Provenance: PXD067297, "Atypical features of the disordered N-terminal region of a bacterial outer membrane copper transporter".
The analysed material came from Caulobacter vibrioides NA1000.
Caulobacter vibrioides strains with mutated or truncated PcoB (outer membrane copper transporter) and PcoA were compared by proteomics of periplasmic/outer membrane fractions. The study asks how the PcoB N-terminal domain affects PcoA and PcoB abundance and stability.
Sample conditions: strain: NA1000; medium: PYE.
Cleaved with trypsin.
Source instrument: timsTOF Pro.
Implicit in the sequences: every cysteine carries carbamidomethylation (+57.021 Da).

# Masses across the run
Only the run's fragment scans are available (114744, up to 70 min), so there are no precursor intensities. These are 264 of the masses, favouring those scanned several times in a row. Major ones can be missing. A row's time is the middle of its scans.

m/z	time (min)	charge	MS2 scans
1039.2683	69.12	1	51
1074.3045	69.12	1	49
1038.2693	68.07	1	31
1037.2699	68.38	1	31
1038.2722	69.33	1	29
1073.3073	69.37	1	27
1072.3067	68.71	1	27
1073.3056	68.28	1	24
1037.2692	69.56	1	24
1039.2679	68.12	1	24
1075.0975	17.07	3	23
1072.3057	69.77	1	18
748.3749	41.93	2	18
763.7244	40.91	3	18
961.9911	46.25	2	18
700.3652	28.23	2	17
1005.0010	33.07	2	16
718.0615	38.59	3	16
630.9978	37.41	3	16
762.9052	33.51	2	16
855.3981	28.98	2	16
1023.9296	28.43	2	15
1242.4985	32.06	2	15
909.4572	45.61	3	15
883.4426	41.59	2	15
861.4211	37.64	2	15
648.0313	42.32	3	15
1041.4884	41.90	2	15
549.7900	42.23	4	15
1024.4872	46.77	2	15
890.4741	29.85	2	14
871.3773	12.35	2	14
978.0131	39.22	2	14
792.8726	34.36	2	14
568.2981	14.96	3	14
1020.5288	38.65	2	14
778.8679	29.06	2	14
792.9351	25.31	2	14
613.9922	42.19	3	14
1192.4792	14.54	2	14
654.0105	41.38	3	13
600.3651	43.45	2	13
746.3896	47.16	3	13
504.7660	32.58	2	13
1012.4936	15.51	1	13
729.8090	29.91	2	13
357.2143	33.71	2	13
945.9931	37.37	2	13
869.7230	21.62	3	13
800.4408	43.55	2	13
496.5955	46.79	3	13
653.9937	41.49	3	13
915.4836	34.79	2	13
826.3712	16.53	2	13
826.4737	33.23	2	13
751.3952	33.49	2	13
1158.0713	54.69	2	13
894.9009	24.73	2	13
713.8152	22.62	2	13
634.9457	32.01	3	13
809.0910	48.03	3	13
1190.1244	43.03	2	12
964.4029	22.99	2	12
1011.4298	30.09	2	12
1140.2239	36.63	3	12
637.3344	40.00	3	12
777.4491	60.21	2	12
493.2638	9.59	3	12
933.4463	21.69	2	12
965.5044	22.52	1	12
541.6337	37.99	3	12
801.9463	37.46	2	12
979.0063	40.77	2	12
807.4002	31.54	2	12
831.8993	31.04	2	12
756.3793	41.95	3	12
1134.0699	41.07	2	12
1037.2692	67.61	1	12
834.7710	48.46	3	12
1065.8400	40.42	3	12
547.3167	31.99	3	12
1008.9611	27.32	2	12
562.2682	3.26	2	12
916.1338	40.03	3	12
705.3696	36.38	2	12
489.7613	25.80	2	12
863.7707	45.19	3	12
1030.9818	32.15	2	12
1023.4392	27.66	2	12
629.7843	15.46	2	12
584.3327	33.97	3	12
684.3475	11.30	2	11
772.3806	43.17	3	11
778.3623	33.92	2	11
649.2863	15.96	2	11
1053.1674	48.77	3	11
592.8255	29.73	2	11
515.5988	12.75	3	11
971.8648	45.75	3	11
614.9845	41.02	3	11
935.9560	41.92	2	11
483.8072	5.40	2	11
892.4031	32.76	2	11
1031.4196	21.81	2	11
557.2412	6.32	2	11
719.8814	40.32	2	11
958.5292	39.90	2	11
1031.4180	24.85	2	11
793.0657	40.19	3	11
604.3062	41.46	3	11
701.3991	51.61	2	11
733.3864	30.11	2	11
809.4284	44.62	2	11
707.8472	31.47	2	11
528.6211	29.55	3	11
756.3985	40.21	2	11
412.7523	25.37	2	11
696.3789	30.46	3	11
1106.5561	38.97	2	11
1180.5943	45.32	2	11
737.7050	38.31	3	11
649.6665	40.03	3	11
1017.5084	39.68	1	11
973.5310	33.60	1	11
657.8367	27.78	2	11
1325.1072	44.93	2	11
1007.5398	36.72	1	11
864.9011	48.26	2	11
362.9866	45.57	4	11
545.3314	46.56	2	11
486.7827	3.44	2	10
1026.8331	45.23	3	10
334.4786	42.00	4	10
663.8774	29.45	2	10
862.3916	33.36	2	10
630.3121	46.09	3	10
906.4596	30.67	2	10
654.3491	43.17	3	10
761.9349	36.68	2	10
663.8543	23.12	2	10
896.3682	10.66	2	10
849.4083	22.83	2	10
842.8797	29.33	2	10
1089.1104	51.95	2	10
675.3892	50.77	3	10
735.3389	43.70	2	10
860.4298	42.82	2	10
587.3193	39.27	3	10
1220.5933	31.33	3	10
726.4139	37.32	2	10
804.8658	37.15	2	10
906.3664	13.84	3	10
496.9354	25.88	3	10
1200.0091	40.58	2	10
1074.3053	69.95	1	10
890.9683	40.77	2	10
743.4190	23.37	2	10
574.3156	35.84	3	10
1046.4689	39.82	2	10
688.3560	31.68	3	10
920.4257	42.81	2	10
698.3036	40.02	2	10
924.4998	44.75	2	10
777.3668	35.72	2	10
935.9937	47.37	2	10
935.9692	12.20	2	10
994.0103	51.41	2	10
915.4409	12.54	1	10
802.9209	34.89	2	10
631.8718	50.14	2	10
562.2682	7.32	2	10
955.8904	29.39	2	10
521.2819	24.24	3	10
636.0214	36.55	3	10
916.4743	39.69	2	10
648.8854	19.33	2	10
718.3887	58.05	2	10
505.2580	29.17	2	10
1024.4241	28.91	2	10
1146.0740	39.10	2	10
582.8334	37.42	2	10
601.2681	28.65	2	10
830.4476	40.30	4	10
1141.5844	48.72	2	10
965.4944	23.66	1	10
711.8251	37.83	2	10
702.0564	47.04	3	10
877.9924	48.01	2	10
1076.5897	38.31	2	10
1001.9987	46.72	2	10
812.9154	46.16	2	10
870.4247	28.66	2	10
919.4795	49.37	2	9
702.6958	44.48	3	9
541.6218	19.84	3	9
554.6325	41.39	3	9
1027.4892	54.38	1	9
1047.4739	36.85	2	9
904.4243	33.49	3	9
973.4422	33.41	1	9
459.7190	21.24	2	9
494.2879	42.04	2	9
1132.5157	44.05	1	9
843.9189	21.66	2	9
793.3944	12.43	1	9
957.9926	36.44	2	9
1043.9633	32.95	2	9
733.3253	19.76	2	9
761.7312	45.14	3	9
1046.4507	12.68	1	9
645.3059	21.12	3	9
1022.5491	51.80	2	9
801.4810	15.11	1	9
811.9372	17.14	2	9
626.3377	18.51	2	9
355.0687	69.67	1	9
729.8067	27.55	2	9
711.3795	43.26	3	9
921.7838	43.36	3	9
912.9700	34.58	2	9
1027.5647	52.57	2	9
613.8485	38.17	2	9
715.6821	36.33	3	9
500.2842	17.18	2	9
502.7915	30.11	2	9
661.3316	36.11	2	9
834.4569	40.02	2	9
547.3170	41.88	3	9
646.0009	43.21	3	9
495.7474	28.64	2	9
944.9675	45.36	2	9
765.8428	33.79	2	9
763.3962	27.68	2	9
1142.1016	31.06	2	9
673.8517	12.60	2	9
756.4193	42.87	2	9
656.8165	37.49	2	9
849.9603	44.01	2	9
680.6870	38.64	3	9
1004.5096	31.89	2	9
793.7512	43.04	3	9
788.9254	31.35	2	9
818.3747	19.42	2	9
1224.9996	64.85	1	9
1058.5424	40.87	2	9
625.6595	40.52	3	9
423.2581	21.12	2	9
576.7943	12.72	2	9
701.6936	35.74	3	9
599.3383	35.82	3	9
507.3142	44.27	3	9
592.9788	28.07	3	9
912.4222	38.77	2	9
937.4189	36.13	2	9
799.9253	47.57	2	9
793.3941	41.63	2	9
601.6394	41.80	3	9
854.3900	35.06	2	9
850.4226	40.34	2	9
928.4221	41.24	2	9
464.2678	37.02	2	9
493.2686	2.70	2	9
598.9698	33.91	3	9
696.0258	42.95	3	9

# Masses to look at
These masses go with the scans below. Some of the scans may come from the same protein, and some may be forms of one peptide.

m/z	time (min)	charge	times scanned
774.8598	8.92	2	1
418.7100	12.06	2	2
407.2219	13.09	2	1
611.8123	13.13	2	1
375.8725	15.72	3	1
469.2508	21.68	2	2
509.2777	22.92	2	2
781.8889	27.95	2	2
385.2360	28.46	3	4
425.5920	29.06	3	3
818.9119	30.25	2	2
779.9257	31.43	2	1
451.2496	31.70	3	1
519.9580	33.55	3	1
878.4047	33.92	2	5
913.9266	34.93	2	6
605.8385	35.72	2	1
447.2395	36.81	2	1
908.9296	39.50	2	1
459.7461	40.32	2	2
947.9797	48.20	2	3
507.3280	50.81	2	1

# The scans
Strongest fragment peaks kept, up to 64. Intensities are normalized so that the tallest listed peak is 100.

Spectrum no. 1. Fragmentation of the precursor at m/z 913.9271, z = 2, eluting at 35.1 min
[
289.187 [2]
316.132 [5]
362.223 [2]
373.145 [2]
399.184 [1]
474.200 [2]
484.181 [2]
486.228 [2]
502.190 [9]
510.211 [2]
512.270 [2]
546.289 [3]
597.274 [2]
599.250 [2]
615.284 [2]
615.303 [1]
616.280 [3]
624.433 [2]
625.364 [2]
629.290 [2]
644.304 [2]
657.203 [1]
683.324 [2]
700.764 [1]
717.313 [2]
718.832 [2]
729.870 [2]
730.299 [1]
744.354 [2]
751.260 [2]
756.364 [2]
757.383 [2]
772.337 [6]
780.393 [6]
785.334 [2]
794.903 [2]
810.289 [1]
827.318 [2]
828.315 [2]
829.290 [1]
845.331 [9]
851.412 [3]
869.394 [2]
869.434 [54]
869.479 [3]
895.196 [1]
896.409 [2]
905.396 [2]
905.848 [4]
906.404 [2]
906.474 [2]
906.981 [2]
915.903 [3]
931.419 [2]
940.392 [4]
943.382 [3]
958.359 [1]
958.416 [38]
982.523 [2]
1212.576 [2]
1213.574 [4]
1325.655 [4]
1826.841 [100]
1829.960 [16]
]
Marked peaks:
y3 289.19
b2 316.13
b3 373.15
a4 474.20
b4-H2O 484.18
b4 502.19
y6 546.29
b5-H2O 597.27
b5 615.28
b6 730.30
y15++ 756.36
b7-H2O 827.32
b7 845.33
y9-H2O 851.41
b16++ 869.39
y9 869.43
b8-H2O 940.39
b8 958.42
y10 982.52
y12 1212.58
y13 1325.66
parent 1826.84
Possible peptides:
- WEGELDDIPPEGEAAKA | 50%
- WEGELDDLPPEGEAAKA | 50%
Leucine and isoleucine cannot be told apart here.
Protein: C4-dicarboxylate transport protein (CCNA_00264, A0A0H3C369)

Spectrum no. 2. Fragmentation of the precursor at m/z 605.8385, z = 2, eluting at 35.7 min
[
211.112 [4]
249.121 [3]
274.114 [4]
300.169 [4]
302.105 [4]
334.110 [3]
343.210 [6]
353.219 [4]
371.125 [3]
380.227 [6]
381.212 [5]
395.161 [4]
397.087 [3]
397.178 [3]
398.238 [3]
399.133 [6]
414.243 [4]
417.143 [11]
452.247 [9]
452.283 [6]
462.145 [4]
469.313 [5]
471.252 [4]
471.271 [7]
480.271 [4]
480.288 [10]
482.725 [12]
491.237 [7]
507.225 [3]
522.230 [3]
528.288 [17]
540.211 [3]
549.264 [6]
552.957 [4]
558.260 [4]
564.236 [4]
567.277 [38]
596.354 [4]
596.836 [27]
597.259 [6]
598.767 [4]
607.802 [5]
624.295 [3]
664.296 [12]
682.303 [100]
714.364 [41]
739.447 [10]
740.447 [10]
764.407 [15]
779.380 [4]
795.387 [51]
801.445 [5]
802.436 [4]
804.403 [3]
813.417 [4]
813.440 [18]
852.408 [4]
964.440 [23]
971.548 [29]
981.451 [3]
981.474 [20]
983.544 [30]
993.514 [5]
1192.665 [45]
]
Marked peaks:
y3 343.21
b4-H2O 380.23
b4-NH3 381.21
b4 398.24
y4 414.24
y5 471.27
b5-NH3 480.29
y6 528.29
parent-H2O++ 596.84
y7 714.36
y8 813.44
y10 983.54
Possible peptides:
- QVGLVWGGAAPR | 99%
Protein: Phosphoenolpyruvate carboxylase (ppc, Q9A871)

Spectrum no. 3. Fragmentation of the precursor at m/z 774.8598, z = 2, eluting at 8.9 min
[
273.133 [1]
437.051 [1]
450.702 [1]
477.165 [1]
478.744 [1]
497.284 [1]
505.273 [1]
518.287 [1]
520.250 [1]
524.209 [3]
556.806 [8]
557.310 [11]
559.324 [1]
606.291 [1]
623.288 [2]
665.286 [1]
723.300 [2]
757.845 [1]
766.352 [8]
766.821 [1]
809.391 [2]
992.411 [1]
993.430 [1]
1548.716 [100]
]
Marked peaks:
b5 524.21
y4 557.31
y11++ 606.29
b7 723.30
parent-NH3++ 766.35
y7-NH3 809.39
b10 992.41
parent 1548.72
Possible peptides:
- HAEADAQPGDERPR | 90%
Protein: Phosphoenolpyruvate carboxylase (ppc, Q9A871)

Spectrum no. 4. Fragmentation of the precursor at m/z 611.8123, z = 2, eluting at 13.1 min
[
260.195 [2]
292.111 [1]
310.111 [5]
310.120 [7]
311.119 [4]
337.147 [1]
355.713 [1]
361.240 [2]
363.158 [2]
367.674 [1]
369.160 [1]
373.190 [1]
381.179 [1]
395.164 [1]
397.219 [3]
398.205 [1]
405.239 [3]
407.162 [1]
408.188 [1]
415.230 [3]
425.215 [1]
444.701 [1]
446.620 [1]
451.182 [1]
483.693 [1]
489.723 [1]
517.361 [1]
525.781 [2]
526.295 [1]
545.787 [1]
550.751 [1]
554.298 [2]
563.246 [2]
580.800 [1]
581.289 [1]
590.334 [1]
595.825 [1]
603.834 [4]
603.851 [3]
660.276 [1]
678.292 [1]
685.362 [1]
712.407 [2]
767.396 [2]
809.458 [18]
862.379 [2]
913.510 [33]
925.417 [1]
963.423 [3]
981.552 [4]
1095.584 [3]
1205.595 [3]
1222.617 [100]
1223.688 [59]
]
Marked peaks:
y2 260.20
b3 310.11
y3 361.24
b4 407.16
y10++ 525.78
y11-NH3++ 545.79
y11++ 554.30
b6 563.25
b7-NH3 660.28
b9 862.38
y9 913.51
b10 963.42
parent 1222.62
Possible peptides:
- DGHPGVNGQTLK | 99%
Protein: Phosphoenolpyruvate carboxylase (ppc, Q9A871)
Apparently also in the isolation window: KNATPPGQAALR, 2+, precursor 612.35. Ions: b4 415.23, y7 712.41, y8 809.46, y11 1095.58

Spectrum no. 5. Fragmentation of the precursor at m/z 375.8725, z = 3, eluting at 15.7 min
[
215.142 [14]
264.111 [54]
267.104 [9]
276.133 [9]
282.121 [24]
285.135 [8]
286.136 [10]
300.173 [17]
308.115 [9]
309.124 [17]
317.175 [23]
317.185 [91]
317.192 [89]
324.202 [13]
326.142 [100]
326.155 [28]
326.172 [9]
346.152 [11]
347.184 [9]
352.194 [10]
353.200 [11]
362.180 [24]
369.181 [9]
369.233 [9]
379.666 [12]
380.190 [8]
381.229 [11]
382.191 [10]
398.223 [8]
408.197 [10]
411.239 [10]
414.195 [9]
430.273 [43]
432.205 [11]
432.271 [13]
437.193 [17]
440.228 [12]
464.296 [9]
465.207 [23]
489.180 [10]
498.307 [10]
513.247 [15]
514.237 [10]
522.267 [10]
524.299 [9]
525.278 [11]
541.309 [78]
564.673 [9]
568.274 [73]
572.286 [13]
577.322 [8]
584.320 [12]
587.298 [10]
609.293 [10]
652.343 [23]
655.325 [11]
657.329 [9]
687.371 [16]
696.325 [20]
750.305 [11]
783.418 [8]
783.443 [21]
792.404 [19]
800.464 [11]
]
Marked peaks:
y3 317.19
b3 326.14
internal-THI 352.19
internal-HIE-H2O 362.18
internal-HIE 380.19
y4 430.27
b8-NH3++ 432.21
y5-NH3 541.31
b5 568.27
y6 687.37
b6 696.33
y7-NH3 783.44
y7 800.46
Possible peptides:
- STHIEQIAAR | 98%
Protein: Cobaltochelatase subunit CobS (CCNA_03115, A0A0H3CCB1)

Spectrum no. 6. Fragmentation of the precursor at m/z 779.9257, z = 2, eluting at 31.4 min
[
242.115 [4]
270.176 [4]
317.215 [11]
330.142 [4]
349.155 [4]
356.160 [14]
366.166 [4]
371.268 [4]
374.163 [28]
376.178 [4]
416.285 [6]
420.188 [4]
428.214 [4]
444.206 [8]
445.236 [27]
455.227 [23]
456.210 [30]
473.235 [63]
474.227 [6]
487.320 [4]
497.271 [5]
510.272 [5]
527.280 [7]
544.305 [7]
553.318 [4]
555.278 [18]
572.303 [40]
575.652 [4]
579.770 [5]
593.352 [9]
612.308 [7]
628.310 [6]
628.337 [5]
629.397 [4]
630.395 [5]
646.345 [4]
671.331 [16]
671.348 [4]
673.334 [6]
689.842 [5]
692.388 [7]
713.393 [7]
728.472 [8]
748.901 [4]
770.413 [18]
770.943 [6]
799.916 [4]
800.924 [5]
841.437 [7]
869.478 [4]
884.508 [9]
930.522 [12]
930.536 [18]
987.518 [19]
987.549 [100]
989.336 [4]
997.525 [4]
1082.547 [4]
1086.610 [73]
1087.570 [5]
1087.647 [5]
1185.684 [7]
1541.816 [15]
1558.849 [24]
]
Marked peaks:
b3-H2O 242.12
y3 317.22
b4-H2O 356.16
b4 374.16
y4 416.29
b5-H2O 455.23
b5-NH3 456.21
b5 473.24
y5 487.32
a6 544.31
b6-NH3 555.28
b6 572.30
y13++ 593.35
b7-NH3 612.31
y7 629.40
y15-NH3++ 692.39
y8 728.47
y10 930.52
y11 987.55
y12 1086.61
y13 1185.68
parent 1558.85
Possible peptides:
- SATNVVGN[Deamidated]SVAAAVVAK | 98%
Protein: C4-dicarboxylate transport protein (CCNA_00264, A0A0H3C369)

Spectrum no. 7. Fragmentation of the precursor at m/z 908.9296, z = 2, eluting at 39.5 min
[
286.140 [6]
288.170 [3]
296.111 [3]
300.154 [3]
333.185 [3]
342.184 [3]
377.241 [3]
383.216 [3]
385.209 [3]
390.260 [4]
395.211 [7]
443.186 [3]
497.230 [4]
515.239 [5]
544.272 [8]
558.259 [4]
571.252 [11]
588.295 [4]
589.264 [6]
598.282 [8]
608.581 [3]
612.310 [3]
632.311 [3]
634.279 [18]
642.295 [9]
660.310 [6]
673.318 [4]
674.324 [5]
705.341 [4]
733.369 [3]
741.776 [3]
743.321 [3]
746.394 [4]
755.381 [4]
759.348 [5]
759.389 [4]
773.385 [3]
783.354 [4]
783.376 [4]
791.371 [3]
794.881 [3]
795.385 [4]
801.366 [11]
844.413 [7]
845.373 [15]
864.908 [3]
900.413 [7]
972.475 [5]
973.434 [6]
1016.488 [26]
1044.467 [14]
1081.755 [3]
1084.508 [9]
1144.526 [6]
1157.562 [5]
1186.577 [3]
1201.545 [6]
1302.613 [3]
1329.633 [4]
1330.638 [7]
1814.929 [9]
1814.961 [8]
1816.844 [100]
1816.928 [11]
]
Marked peaks:
b3 286.14
y3 395.21
b6-H2O 571.25
b6 589.26
b7-H2O 642.30
b7 660.31
b8-H2O 755.38
b8 773.39
y15++ 794.88
y15++ isotope 795.39
b9 844.41
y7 845.37
parent-NH3++ 900.41
b10 972.48
y8 973.43
y9 1044.47
y10 1157.56
y12 1329.63
parent 1816.84
Possible peptides:
- VEGAMTALAQSSFEGYR | 99%
Protein: Phosphoenolpyruvate carboxylase (ppc, Q9A871)

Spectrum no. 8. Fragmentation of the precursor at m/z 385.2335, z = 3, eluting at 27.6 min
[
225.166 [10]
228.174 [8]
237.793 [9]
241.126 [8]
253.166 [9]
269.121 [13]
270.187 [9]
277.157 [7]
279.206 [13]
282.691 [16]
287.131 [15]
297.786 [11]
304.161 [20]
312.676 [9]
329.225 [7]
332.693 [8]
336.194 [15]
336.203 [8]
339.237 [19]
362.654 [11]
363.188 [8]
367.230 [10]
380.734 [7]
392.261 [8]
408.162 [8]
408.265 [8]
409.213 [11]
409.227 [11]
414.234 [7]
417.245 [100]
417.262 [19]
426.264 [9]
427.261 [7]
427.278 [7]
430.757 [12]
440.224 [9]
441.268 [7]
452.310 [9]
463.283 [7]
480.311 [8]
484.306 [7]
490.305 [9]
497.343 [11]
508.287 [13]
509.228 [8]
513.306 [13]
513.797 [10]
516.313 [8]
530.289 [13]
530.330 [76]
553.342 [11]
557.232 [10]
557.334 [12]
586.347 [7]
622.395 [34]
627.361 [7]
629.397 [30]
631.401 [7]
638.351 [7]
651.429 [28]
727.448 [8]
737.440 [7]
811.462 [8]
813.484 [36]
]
Marked peaks: none made
Possible peptides: unidentified

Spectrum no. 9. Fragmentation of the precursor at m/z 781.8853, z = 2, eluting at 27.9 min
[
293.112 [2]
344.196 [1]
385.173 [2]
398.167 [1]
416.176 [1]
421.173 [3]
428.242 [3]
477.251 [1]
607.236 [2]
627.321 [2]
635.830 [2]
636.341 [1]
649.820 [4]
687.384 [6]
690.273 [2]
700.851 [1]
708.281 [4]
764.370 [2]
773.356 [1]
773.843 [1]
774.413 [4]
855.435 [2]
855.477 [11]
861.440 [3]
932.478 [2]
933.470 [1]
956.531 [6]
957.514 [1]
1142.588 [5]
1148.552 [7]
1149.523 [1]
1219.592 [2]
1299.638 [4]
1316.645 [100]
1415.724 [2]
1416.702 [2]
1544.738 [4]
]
Marked peaks:
b2 293.11
internal-GETP 385.17
internal-QGET 416.18
b3 421.17
y8++ 428.24
y4 477.25
b5 607.24
y12-NH3++ 627.32
y12++ 635.83
y6 687.38
b6-H2O 690.27
b6 708.28
parent-NH3++ 773.36
y8 855.48
y9 956.53
y11 1142.59
Possible peptides:
- YEQGETPAPLCVAK | 90%
Protein: Flagellar biosynthetic protein FlhB (flhB, A0A0H3C7D6)
Apparently also in the isolation window: FVPATDASSNEGLVR, 2+, precursor 781.89. Ions: b3 344.20, y7 774.41, y8 861.44, y9 932.48, y11 1148.55, y12 1219.59, y13 1316.65

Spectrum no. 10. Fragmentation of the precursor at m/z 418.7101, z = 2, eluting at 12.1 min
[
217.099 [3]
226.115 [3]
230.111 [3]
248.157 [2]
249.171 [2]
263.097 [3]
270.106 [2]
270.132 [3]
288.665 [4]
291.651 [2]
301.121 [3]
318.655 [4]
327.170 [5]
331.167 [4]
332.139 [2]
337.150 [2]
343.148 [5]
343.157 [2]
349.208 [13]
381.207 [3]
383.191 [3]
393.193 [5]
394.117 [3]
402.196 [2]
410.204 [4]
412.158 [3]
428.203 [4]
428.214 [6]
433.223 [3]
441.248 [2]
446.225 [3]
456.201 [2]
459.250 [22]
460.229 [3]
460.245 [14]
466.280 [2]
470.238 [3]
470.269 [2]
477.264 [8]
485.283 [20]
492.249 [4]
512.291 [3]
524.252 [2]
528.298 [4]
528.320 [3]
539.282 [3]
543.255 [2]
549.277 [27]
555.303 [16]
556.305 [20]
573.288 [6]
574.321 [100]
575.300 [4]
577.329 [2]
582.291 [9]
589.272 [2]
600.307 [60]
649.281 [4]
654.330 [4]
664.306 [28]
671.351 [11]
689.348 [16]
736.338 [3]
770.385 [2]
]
Marked peaks:
y2 248.16
y3 349.21
parent-NH3++ 410.20
internal-PQTT 428.21
y4-H2O 459.25
y4-NH3 460.25
y4 477.26
y5-H2O 556.31
y5 574.32
b5 589.27
y6 689.35
Possible peptides:
- FDPQTTK | 99%
Protein: Cobaltochelatase subunit CobS (CCNA_03115, A0A0H3CCB1)

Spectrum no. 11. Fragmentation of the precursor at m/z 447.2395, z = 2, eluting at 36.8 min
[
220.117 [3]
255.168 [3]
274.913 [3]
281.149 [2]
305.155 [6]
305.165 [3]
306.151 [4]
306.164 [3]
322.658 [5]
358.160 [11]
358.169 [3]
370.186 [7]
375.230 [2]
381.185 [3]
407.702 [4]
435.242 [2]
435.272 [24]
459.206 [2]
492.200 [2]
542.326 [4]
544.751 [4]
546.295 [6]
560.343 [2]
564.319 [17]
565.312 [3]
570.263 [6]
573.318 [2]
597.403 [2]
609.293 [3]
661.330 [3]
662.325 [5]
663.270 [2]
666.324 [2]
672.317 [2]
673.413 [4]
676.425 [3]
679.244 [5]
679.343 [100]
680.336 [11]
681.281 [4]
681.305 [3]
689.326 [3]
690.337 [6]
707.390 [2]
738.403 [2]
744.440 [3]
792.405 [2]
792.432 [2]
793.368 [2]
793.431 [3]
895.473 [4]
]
Marked peaks:
y2-NH3 305.17
internal-LDE 358.16
y3 435.27
b4 459.21
y4-H2O 546.30
y4 564.32
y5-H2O 661.33
y5-NH3 662.33
y5 679.34
y6 792.43
Possible peptides:
- TLDELFR | 98%
Protein: Phosphoenolpyruvate carboxylase (ppc, Q9A871)

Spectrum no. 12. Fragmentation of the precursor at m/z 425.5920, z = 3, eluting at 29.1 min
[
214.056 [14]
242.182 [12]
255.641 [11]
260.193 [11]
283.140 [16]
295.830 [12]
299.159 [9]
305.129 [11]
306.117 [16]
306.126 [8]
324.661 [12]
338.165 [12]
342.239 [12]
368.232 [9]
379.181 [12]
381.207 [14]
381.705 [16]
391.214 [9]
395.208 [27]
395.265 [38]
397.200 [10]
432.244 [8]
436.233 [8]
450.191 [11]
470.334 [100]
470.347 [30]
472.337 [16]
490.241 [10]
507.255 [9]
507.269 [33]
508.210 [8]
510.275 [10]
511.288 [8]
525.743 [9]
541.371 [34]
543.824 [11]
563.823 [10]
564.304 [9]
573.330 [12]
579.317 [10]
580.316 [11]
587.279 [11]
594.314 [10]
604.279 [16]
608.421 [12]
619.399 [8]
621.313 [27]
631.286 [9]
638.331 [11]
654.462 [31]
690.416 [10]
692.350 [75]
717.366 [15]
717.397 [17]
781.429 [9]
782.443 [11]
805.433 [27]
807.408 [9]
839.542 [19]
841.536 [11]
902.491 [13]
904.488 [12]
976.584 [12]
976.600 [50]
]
Marked peaks:
y2 260.19
internal-LAPL 395.27
b4 436.23
y4 470.33
y5 541.37
b6-NH3 604.28
b6 621.31
y6 654.46
b7-NH3 717.37
b8 805.43
y8 839.54
b9 902.49
y9 976.60
Possible peptides:
- IGQHGQLAPLLK | 99%
Protein: Phosphoenolpyruvate carboxylase (ppc, Q9A871)

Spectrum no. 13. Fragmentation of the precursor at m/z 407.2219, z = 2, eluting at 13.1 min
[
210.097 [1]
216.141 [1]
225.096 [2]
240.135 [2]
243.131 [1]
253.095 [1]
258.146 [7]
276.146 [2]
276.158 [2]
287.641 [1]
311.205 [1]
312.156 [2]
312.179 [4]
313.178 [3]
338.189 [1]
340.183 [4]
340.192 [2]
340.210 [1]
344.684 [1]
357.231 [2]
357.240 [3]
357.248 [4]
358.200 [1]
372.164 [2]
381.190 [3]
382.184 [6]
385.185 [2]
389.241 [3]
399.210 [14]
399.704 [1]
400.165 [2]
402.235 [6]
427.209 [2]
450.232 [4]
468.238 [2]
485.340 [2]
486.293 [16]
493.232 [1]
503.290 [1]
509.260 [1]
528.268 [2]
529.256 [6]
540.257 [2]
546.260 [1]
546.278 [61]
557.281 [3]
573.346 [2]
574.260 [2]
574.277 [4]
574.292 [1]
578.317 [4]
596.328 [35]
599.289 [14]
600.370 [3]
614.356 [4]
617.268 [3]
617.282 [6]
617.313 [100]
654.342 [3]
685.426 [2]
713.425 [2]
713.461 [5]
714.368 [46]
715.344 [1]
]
Marked peaks:
y2 312.18
internal-FSH 372.16
y3-NH3 382.18
y3 399.21
y4-H2O 528.27
y4-NH3 529.26
internal-PAFSH 540.26
y4 546.28
y5 617.31
y6 714.37
Possible peptides:
- VPAFSHR | 99%
Protein: Cobaltochelatase subunit CobS (CCNA_03115, A0A0H3CCB1)

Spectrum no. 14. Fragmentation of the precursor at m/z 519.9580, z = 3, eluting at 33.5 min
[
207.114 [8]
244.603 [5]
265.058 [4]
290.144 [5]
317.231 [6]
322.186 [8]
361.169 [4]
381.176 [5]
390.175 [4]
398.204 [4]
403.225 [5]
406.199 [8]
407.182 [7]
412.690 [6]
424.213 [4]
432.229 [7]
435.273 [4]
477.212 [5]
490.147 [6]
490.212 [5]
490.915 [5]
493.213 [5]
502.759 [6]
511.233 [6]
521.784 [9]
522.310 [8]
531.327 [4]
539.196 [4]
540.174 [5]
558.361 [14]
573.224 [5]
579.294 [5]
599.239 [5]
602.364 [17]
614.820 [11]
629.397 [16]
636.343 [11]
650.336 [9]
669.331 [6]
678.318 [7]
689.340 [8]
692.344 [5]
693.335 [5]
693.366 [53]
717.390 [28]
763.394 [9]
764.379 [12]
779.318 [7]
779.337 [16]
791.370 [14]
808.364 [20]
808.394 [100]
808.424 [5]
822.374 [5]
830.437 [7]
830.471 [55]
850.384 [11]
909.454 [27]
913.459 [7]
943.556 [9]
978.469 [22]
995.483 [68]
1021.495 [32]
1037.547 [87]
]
Marked peaks:
y6 558.36
y7 629.40
Possible peptides:
- SATNVVGNSVAAAVVAK | 60%
Protein: C4-dicarboxylate transport protein (CCNA_00264, A0A0H3C369), if the peptide is right

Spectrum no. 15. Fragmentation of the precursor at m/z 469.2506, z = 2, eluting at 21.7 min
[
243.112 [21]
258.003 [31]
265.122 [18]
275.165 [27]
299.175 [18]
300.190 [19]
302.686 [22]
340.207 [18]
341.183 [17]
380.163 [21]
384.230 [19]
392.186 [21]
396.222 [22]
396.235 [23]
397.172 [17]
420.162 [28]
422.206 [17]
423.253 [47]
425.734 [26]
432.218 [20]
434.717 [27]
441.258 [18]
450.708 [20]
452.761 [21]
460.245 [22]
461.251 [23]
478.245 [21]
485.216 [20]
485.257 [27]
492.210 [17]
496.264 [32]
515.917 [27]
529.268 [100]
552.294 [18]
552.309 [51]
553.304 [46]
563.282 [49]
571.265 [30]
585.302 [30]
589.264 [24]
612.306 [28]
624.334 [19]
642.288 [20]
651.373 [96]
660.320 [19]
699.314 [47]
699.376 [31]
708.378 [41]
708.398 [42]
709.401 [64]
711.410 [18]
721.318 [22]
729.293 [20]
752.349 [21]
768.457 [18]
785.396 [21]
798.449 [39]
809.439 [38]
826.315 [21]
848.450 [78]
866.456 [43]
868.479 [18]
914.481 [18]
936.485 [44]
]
Marked peaks:
y7-H2O++ 396.22
y3 423.25
parent-H2O++ 460.25
y4 552.31
y5 651.37
y6 708.40
y7 809.44
y8-H2O 848.45
y8 866.46
Possible peptides:
- AGTGVEYLK | 95%
Protein: Phosphoenolpyruvate carboxylase (ppc, Q9A871)

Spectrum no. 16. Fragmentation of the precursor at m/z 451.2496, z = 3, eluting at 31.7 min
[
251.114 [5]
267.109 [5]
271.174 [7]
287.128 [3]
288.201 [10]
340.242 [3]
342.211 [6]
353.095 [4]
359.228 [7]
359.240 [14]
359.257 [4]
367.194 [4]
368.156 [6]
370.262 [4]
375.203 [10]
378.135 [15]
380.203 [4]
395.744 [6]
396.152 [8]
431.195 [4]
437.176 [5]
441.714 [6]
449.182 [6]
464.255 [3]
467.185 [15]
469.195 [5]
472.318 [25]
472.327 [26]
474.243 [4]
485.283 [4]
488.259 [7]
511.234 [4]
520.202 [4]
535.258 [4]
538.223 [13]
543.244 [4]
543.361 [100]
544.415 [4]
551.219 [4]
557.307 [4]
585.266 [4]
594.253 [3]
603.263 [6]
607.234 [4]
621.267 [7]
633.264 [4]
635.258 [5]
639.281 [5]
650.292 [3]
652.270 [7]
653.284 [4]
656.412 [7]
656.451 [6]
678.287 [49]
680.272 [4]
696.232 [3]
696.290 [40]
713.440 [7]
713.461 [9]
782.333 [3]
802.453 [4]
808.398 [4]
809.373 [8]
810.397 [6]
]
Marked peaks:
b2 267.11
y2-NH3 271.17
y2 288.20
y3-NH3 342.21
y3 359.24
a3 368.16
b3-H2O 378.14
b3 396.15
b4-H2O 449.18
b4 467.19
y4 472.33
b5 538.22
y5 543.36
b6-H2O 621.27
b6 639.28
y6 656.45
b7-H2O 678.29
b7 696.29
y7 713.46
b8 809.37
Possible peptides:
- EHEAATGLALAIR | 99%
Protein: Phosphoenolpyruvate carboxylase (ppc, Q9A871)

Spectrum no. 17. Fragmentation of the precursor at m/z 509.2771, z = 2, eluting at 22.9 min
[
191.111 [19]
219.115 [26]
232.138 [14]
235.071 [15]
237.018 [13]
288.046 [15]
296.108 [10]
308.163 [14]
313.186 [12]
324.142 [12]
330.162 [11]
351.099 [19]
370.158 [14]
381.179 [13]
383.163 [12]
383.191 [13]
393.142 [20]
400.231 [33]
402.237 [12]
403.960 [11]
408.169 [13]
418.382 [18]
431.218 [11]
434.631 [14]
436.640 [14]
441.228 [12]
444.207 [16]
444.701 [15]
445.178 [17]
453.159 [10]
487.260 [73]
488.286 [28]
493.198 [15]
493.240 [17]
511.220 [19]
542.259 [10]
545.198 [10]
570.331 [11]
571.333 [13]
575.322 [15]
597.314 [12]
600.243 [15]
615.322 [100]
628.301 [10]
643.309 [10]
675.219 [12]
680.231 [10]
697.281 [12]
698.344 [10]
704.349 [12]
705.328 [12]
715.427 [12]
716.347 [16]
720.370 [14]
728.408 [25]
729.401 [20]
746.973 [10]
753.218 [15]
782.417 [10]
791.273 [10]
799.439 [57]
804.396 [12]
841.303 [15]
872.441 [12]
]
Marked peaks:
b2 219.12
y2 232.14
y6++ 308.16
internal-AIQ 313.19
y4 400.23
y5 487.26
y6-H2O 597.31
y6 615.32
b7-NH3 698.34
y7 728.41
y8-NH3 782.42
y8 799.44
Possible peptides:
- FAAIQSPAGR | 99%
Protein: Thiol-disulfide oxidoreductase (CCNA_03698, A0A0H3CFP6)

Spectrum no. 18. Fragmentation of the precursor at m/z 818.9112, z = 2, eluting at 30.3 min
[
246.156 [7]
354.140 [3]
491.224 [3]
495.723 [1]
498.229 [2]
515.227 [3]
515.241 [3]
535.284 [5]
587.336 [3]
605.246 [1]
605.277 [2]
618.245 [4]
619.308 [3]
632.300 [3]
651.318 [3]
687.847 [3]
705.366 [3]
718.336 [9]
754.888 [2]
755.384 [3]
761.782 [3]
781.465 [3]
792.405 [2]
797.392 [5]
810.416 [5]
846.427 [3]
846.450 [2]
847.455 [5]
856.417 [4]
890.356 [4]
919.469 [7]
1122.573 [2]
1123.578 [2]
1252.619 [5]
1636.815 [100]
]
Marked peaks:
y2 246.16
b6 515.24
y5 605.25
y6 718.34
y13++ 754.89
y13++ isotope 755.38
y7 846.43
y9 1122.57
y9 isotope 1123.58
parent 1636.82
Possible peptides:
- AGTGVEYLKLDEDAR | 90%
Protein: Phosphoenolpyruvate carboxylase (ppc, Q9A871)

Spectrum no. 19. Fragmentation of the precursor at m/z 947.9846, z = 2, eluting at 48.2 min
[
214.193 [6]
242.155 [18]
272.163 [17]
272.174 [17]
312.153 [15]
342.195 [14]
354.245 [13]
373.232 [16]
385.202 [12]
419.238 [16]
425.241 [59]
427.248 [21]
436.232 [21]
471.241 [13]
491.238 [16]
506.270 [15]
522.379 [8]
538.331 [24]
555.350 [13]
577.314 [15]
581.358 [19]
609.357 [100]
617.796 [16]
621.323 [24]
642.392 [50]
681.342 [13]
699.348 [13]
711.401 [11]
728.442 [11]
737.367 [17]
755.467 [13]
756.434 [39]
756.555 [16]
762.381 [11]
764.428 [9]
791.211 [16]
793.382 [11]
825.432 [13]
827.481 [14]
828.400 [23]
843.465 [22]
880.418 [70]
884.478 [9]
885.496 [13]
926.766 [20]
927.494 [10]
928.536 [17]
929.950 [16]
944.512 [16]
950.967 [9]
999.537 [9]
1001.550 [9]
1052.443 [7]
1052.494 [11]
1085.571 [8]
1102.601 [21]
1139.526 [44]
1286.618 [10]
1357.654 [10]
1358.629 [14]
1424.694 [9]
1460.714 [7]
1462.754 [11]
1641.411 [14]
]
Marked peaks:
y2 272.17
b3 312.15
b4 425.24
y4 506.27
b5 538.33
y5 577.31
b6 609.36
a7 728.44
b7 756.43
y7 793.38
b8 843.47
y8 880.42
b9 944.51
y10 1052.49
y11 1139.53
y12 1286.62
y13 1357.65
b15 1460.71
Possible peptides:
- DPVLLAFSTASSEAAYPR | 95%
Protein: C4-dicarboxylate transport protein (CCNA_00264, A0A0H3C369)

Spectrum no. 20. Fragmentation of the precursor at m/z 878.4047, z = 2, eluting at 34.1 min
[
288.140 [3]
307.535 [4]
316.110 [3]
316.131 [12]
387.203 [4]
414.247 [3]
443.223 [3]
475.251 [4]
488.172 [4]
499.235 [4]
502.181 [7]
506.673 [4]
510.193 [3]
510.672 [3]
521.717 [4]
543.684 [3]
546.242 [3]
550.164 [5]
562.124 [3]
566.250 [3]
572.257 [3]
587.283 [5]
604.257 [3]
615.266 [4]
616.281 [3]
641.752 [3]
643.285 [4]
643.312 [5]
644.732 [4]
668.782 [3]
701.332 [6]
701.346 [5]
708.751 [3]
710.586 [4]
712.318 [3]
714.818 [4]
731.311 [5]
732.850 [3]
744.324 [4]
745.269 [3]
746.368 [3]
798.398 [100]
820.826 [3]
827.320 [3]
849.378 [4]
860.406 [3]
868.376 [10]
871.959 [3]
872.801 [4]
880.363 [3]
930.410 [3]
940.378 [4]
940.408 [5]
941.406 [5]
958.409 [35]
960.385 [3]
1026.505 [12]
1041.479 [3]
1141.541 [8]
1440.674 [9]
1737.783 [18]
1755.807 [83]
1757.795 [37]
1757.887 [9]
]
Marked peaks:
b2 316.13
y5 475.25
a5 587.28
b5 615.27
y7 701.35
y8 798.40
b7-H2O 827.32
b8-H2O 940.41
b8-H2O isotope 941.41
b8 958.41
y10 1026.51
y11 1141.54
y14 1440.67
parent 1755.81
Possible peptides:
- WEGELDDIPPEGEAAK | 45%
- WEGELDDLPPEGEAAK | 45%
Leucine and isoleucine cannot be told apart here.
Protein: C4-dicarboxylate transport protein (CCNA_00264, A0A0H3C369)

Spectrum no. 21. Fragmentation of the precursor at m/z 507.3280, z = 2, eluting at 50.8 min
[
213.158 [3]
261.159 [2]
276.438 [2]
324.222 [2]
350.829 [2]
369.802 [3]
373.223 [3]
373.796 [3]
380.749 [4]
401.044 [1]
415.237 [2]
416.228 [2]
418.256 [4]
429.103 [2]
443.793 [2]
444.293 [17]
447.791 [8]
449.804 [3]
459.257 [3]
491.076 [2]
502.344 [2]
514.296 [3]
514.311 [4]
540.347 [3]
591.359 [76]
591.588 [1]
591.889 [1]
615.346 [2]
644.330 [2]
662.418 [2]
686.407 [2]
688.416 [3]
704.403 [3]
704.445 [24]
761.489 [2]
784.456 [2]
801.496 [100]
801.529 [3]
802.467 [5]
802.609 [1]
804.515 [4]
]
Marked peaks:
b2 213.16
internal-LF 261.16
y4 444.29
y5 591.36
y6 704.45
y7 801.50
Possible peptides:
- VIPLFGVIR | 99%
Protein: C4-dicarboxylate transport protein (CCNA_00264, A0A0H3C369)

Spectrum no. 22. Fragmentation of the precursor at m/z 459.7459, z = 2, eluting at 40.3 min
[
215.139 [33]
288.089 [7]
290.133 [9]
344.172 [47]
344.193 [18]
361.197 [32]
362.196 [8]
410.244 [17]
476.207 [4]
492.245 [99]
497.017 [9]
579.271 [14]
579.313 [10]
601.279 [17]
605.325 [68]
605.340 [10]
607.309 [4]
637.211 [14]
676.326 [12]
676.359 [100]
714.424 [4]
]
Marked peaks:
a2 215.14
y2-NH3 344.17
y2 361.20
y3 492.25
y4 605.33
y5 676.36
Possible peptides:
- EIALMWR | 99%
Protein: Phosphoenolpyruvate carboxylase (ppc, Q9A871)

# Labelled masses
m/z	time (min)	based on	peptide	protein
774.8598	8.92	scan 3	HAEADAQPGDERPR	ppc
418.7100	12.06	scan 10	FDPQTTK	Cobaltochelatase subunit CobS (A0A0H3CCB1)
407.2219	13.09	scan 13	VPAFSHR	Cobaltochelatase subunit CobS (A0A0H3CCB1)
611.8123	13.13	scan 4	DGHPGVNGQTLK	ppc
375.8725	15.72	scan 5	STHIEQIAAR	Cobaltochelatase subunit CobS (A0A0H3CCB1)
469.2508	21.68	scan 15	AGTGVEYLK	ppc
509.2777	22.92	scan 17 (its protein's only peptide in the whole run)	FAAIQSPAGR	Thiol-disulfide oxidoreductase (A0A0H3CFP6) (rests on one peptide)
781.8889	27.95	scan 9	YEQGETPAPLCVAK	flhB
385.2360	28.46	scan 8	unknown	-
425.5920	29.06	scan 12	IGQHGQLAPLLK	ppc
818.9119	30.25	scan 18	AGTGVEYLKLDEDAR	ppc
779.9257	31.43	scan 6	SATNVVGN[Deamidated]SVAAAVVAK	C4-dicarboxylate transport protein (A0A0H3C369)
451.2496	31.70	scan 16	EHEAATGLALAIR	ppc
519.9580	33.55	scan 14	SATNVVGNSVAAAVVAK (uncertain)	C4-dicarboxylate transport protein (A0A0H3C369), if the peptide is right
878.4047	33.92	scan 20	WEGELDDIPPEGEAAK (I or L uncertain)	C4-dicarboxylate transport protein (A0A0H3C369)
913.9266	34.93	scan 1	WEGELDDIPPEGEAAKA (I or L uncertain)	C4-dicarboxylate transport protein (A0A0H3C369)
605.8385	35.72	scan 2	QVGLVWGGAAPR	ppc
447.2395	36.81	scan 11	TLDELFR	ppc
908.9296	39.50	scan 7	VEGAMTALAQSSFEGYR	ppc
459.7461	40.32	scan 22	EIALMWR	ppc
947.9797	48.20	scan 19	DPVLLAFSTASSEAAYPR	C4-dicarboxylate transport protein (A0A0H3C369)
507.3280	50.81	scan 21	VIPLFGVIR	C4-dicarboxylate transport protein (A0A0H3C369)

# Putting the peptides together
- Scans 1, 6, 19, 20 and 21: 5 peptides of C4-dicarboxylate transport protein (CCNA_00264, A0A0H3C369). These scans cover residues 250-276 and 384-417 of its 417 residues. Scan 14 may belong here too.
- Scans 2, 3, 4, 7, 11, 12, 15, 16, 18 and 22: 10 peptides of Phosphoenolpyruvate carboxylase (ppc, Q9A871). These scans cover residues 103-116, 193-199, 240-251, 261-272, 423-429, 431-445, 515-526, 685-701 and 832-844 of its 909 residues.
- Scans 5, 10 and 13: 3 peptides of Cobaltochelatase subunit CobS (CCNA_03115, A0A0H3CCB1). These scans cover residues 37-43, 56-62 and 85-94 of its 336 residues.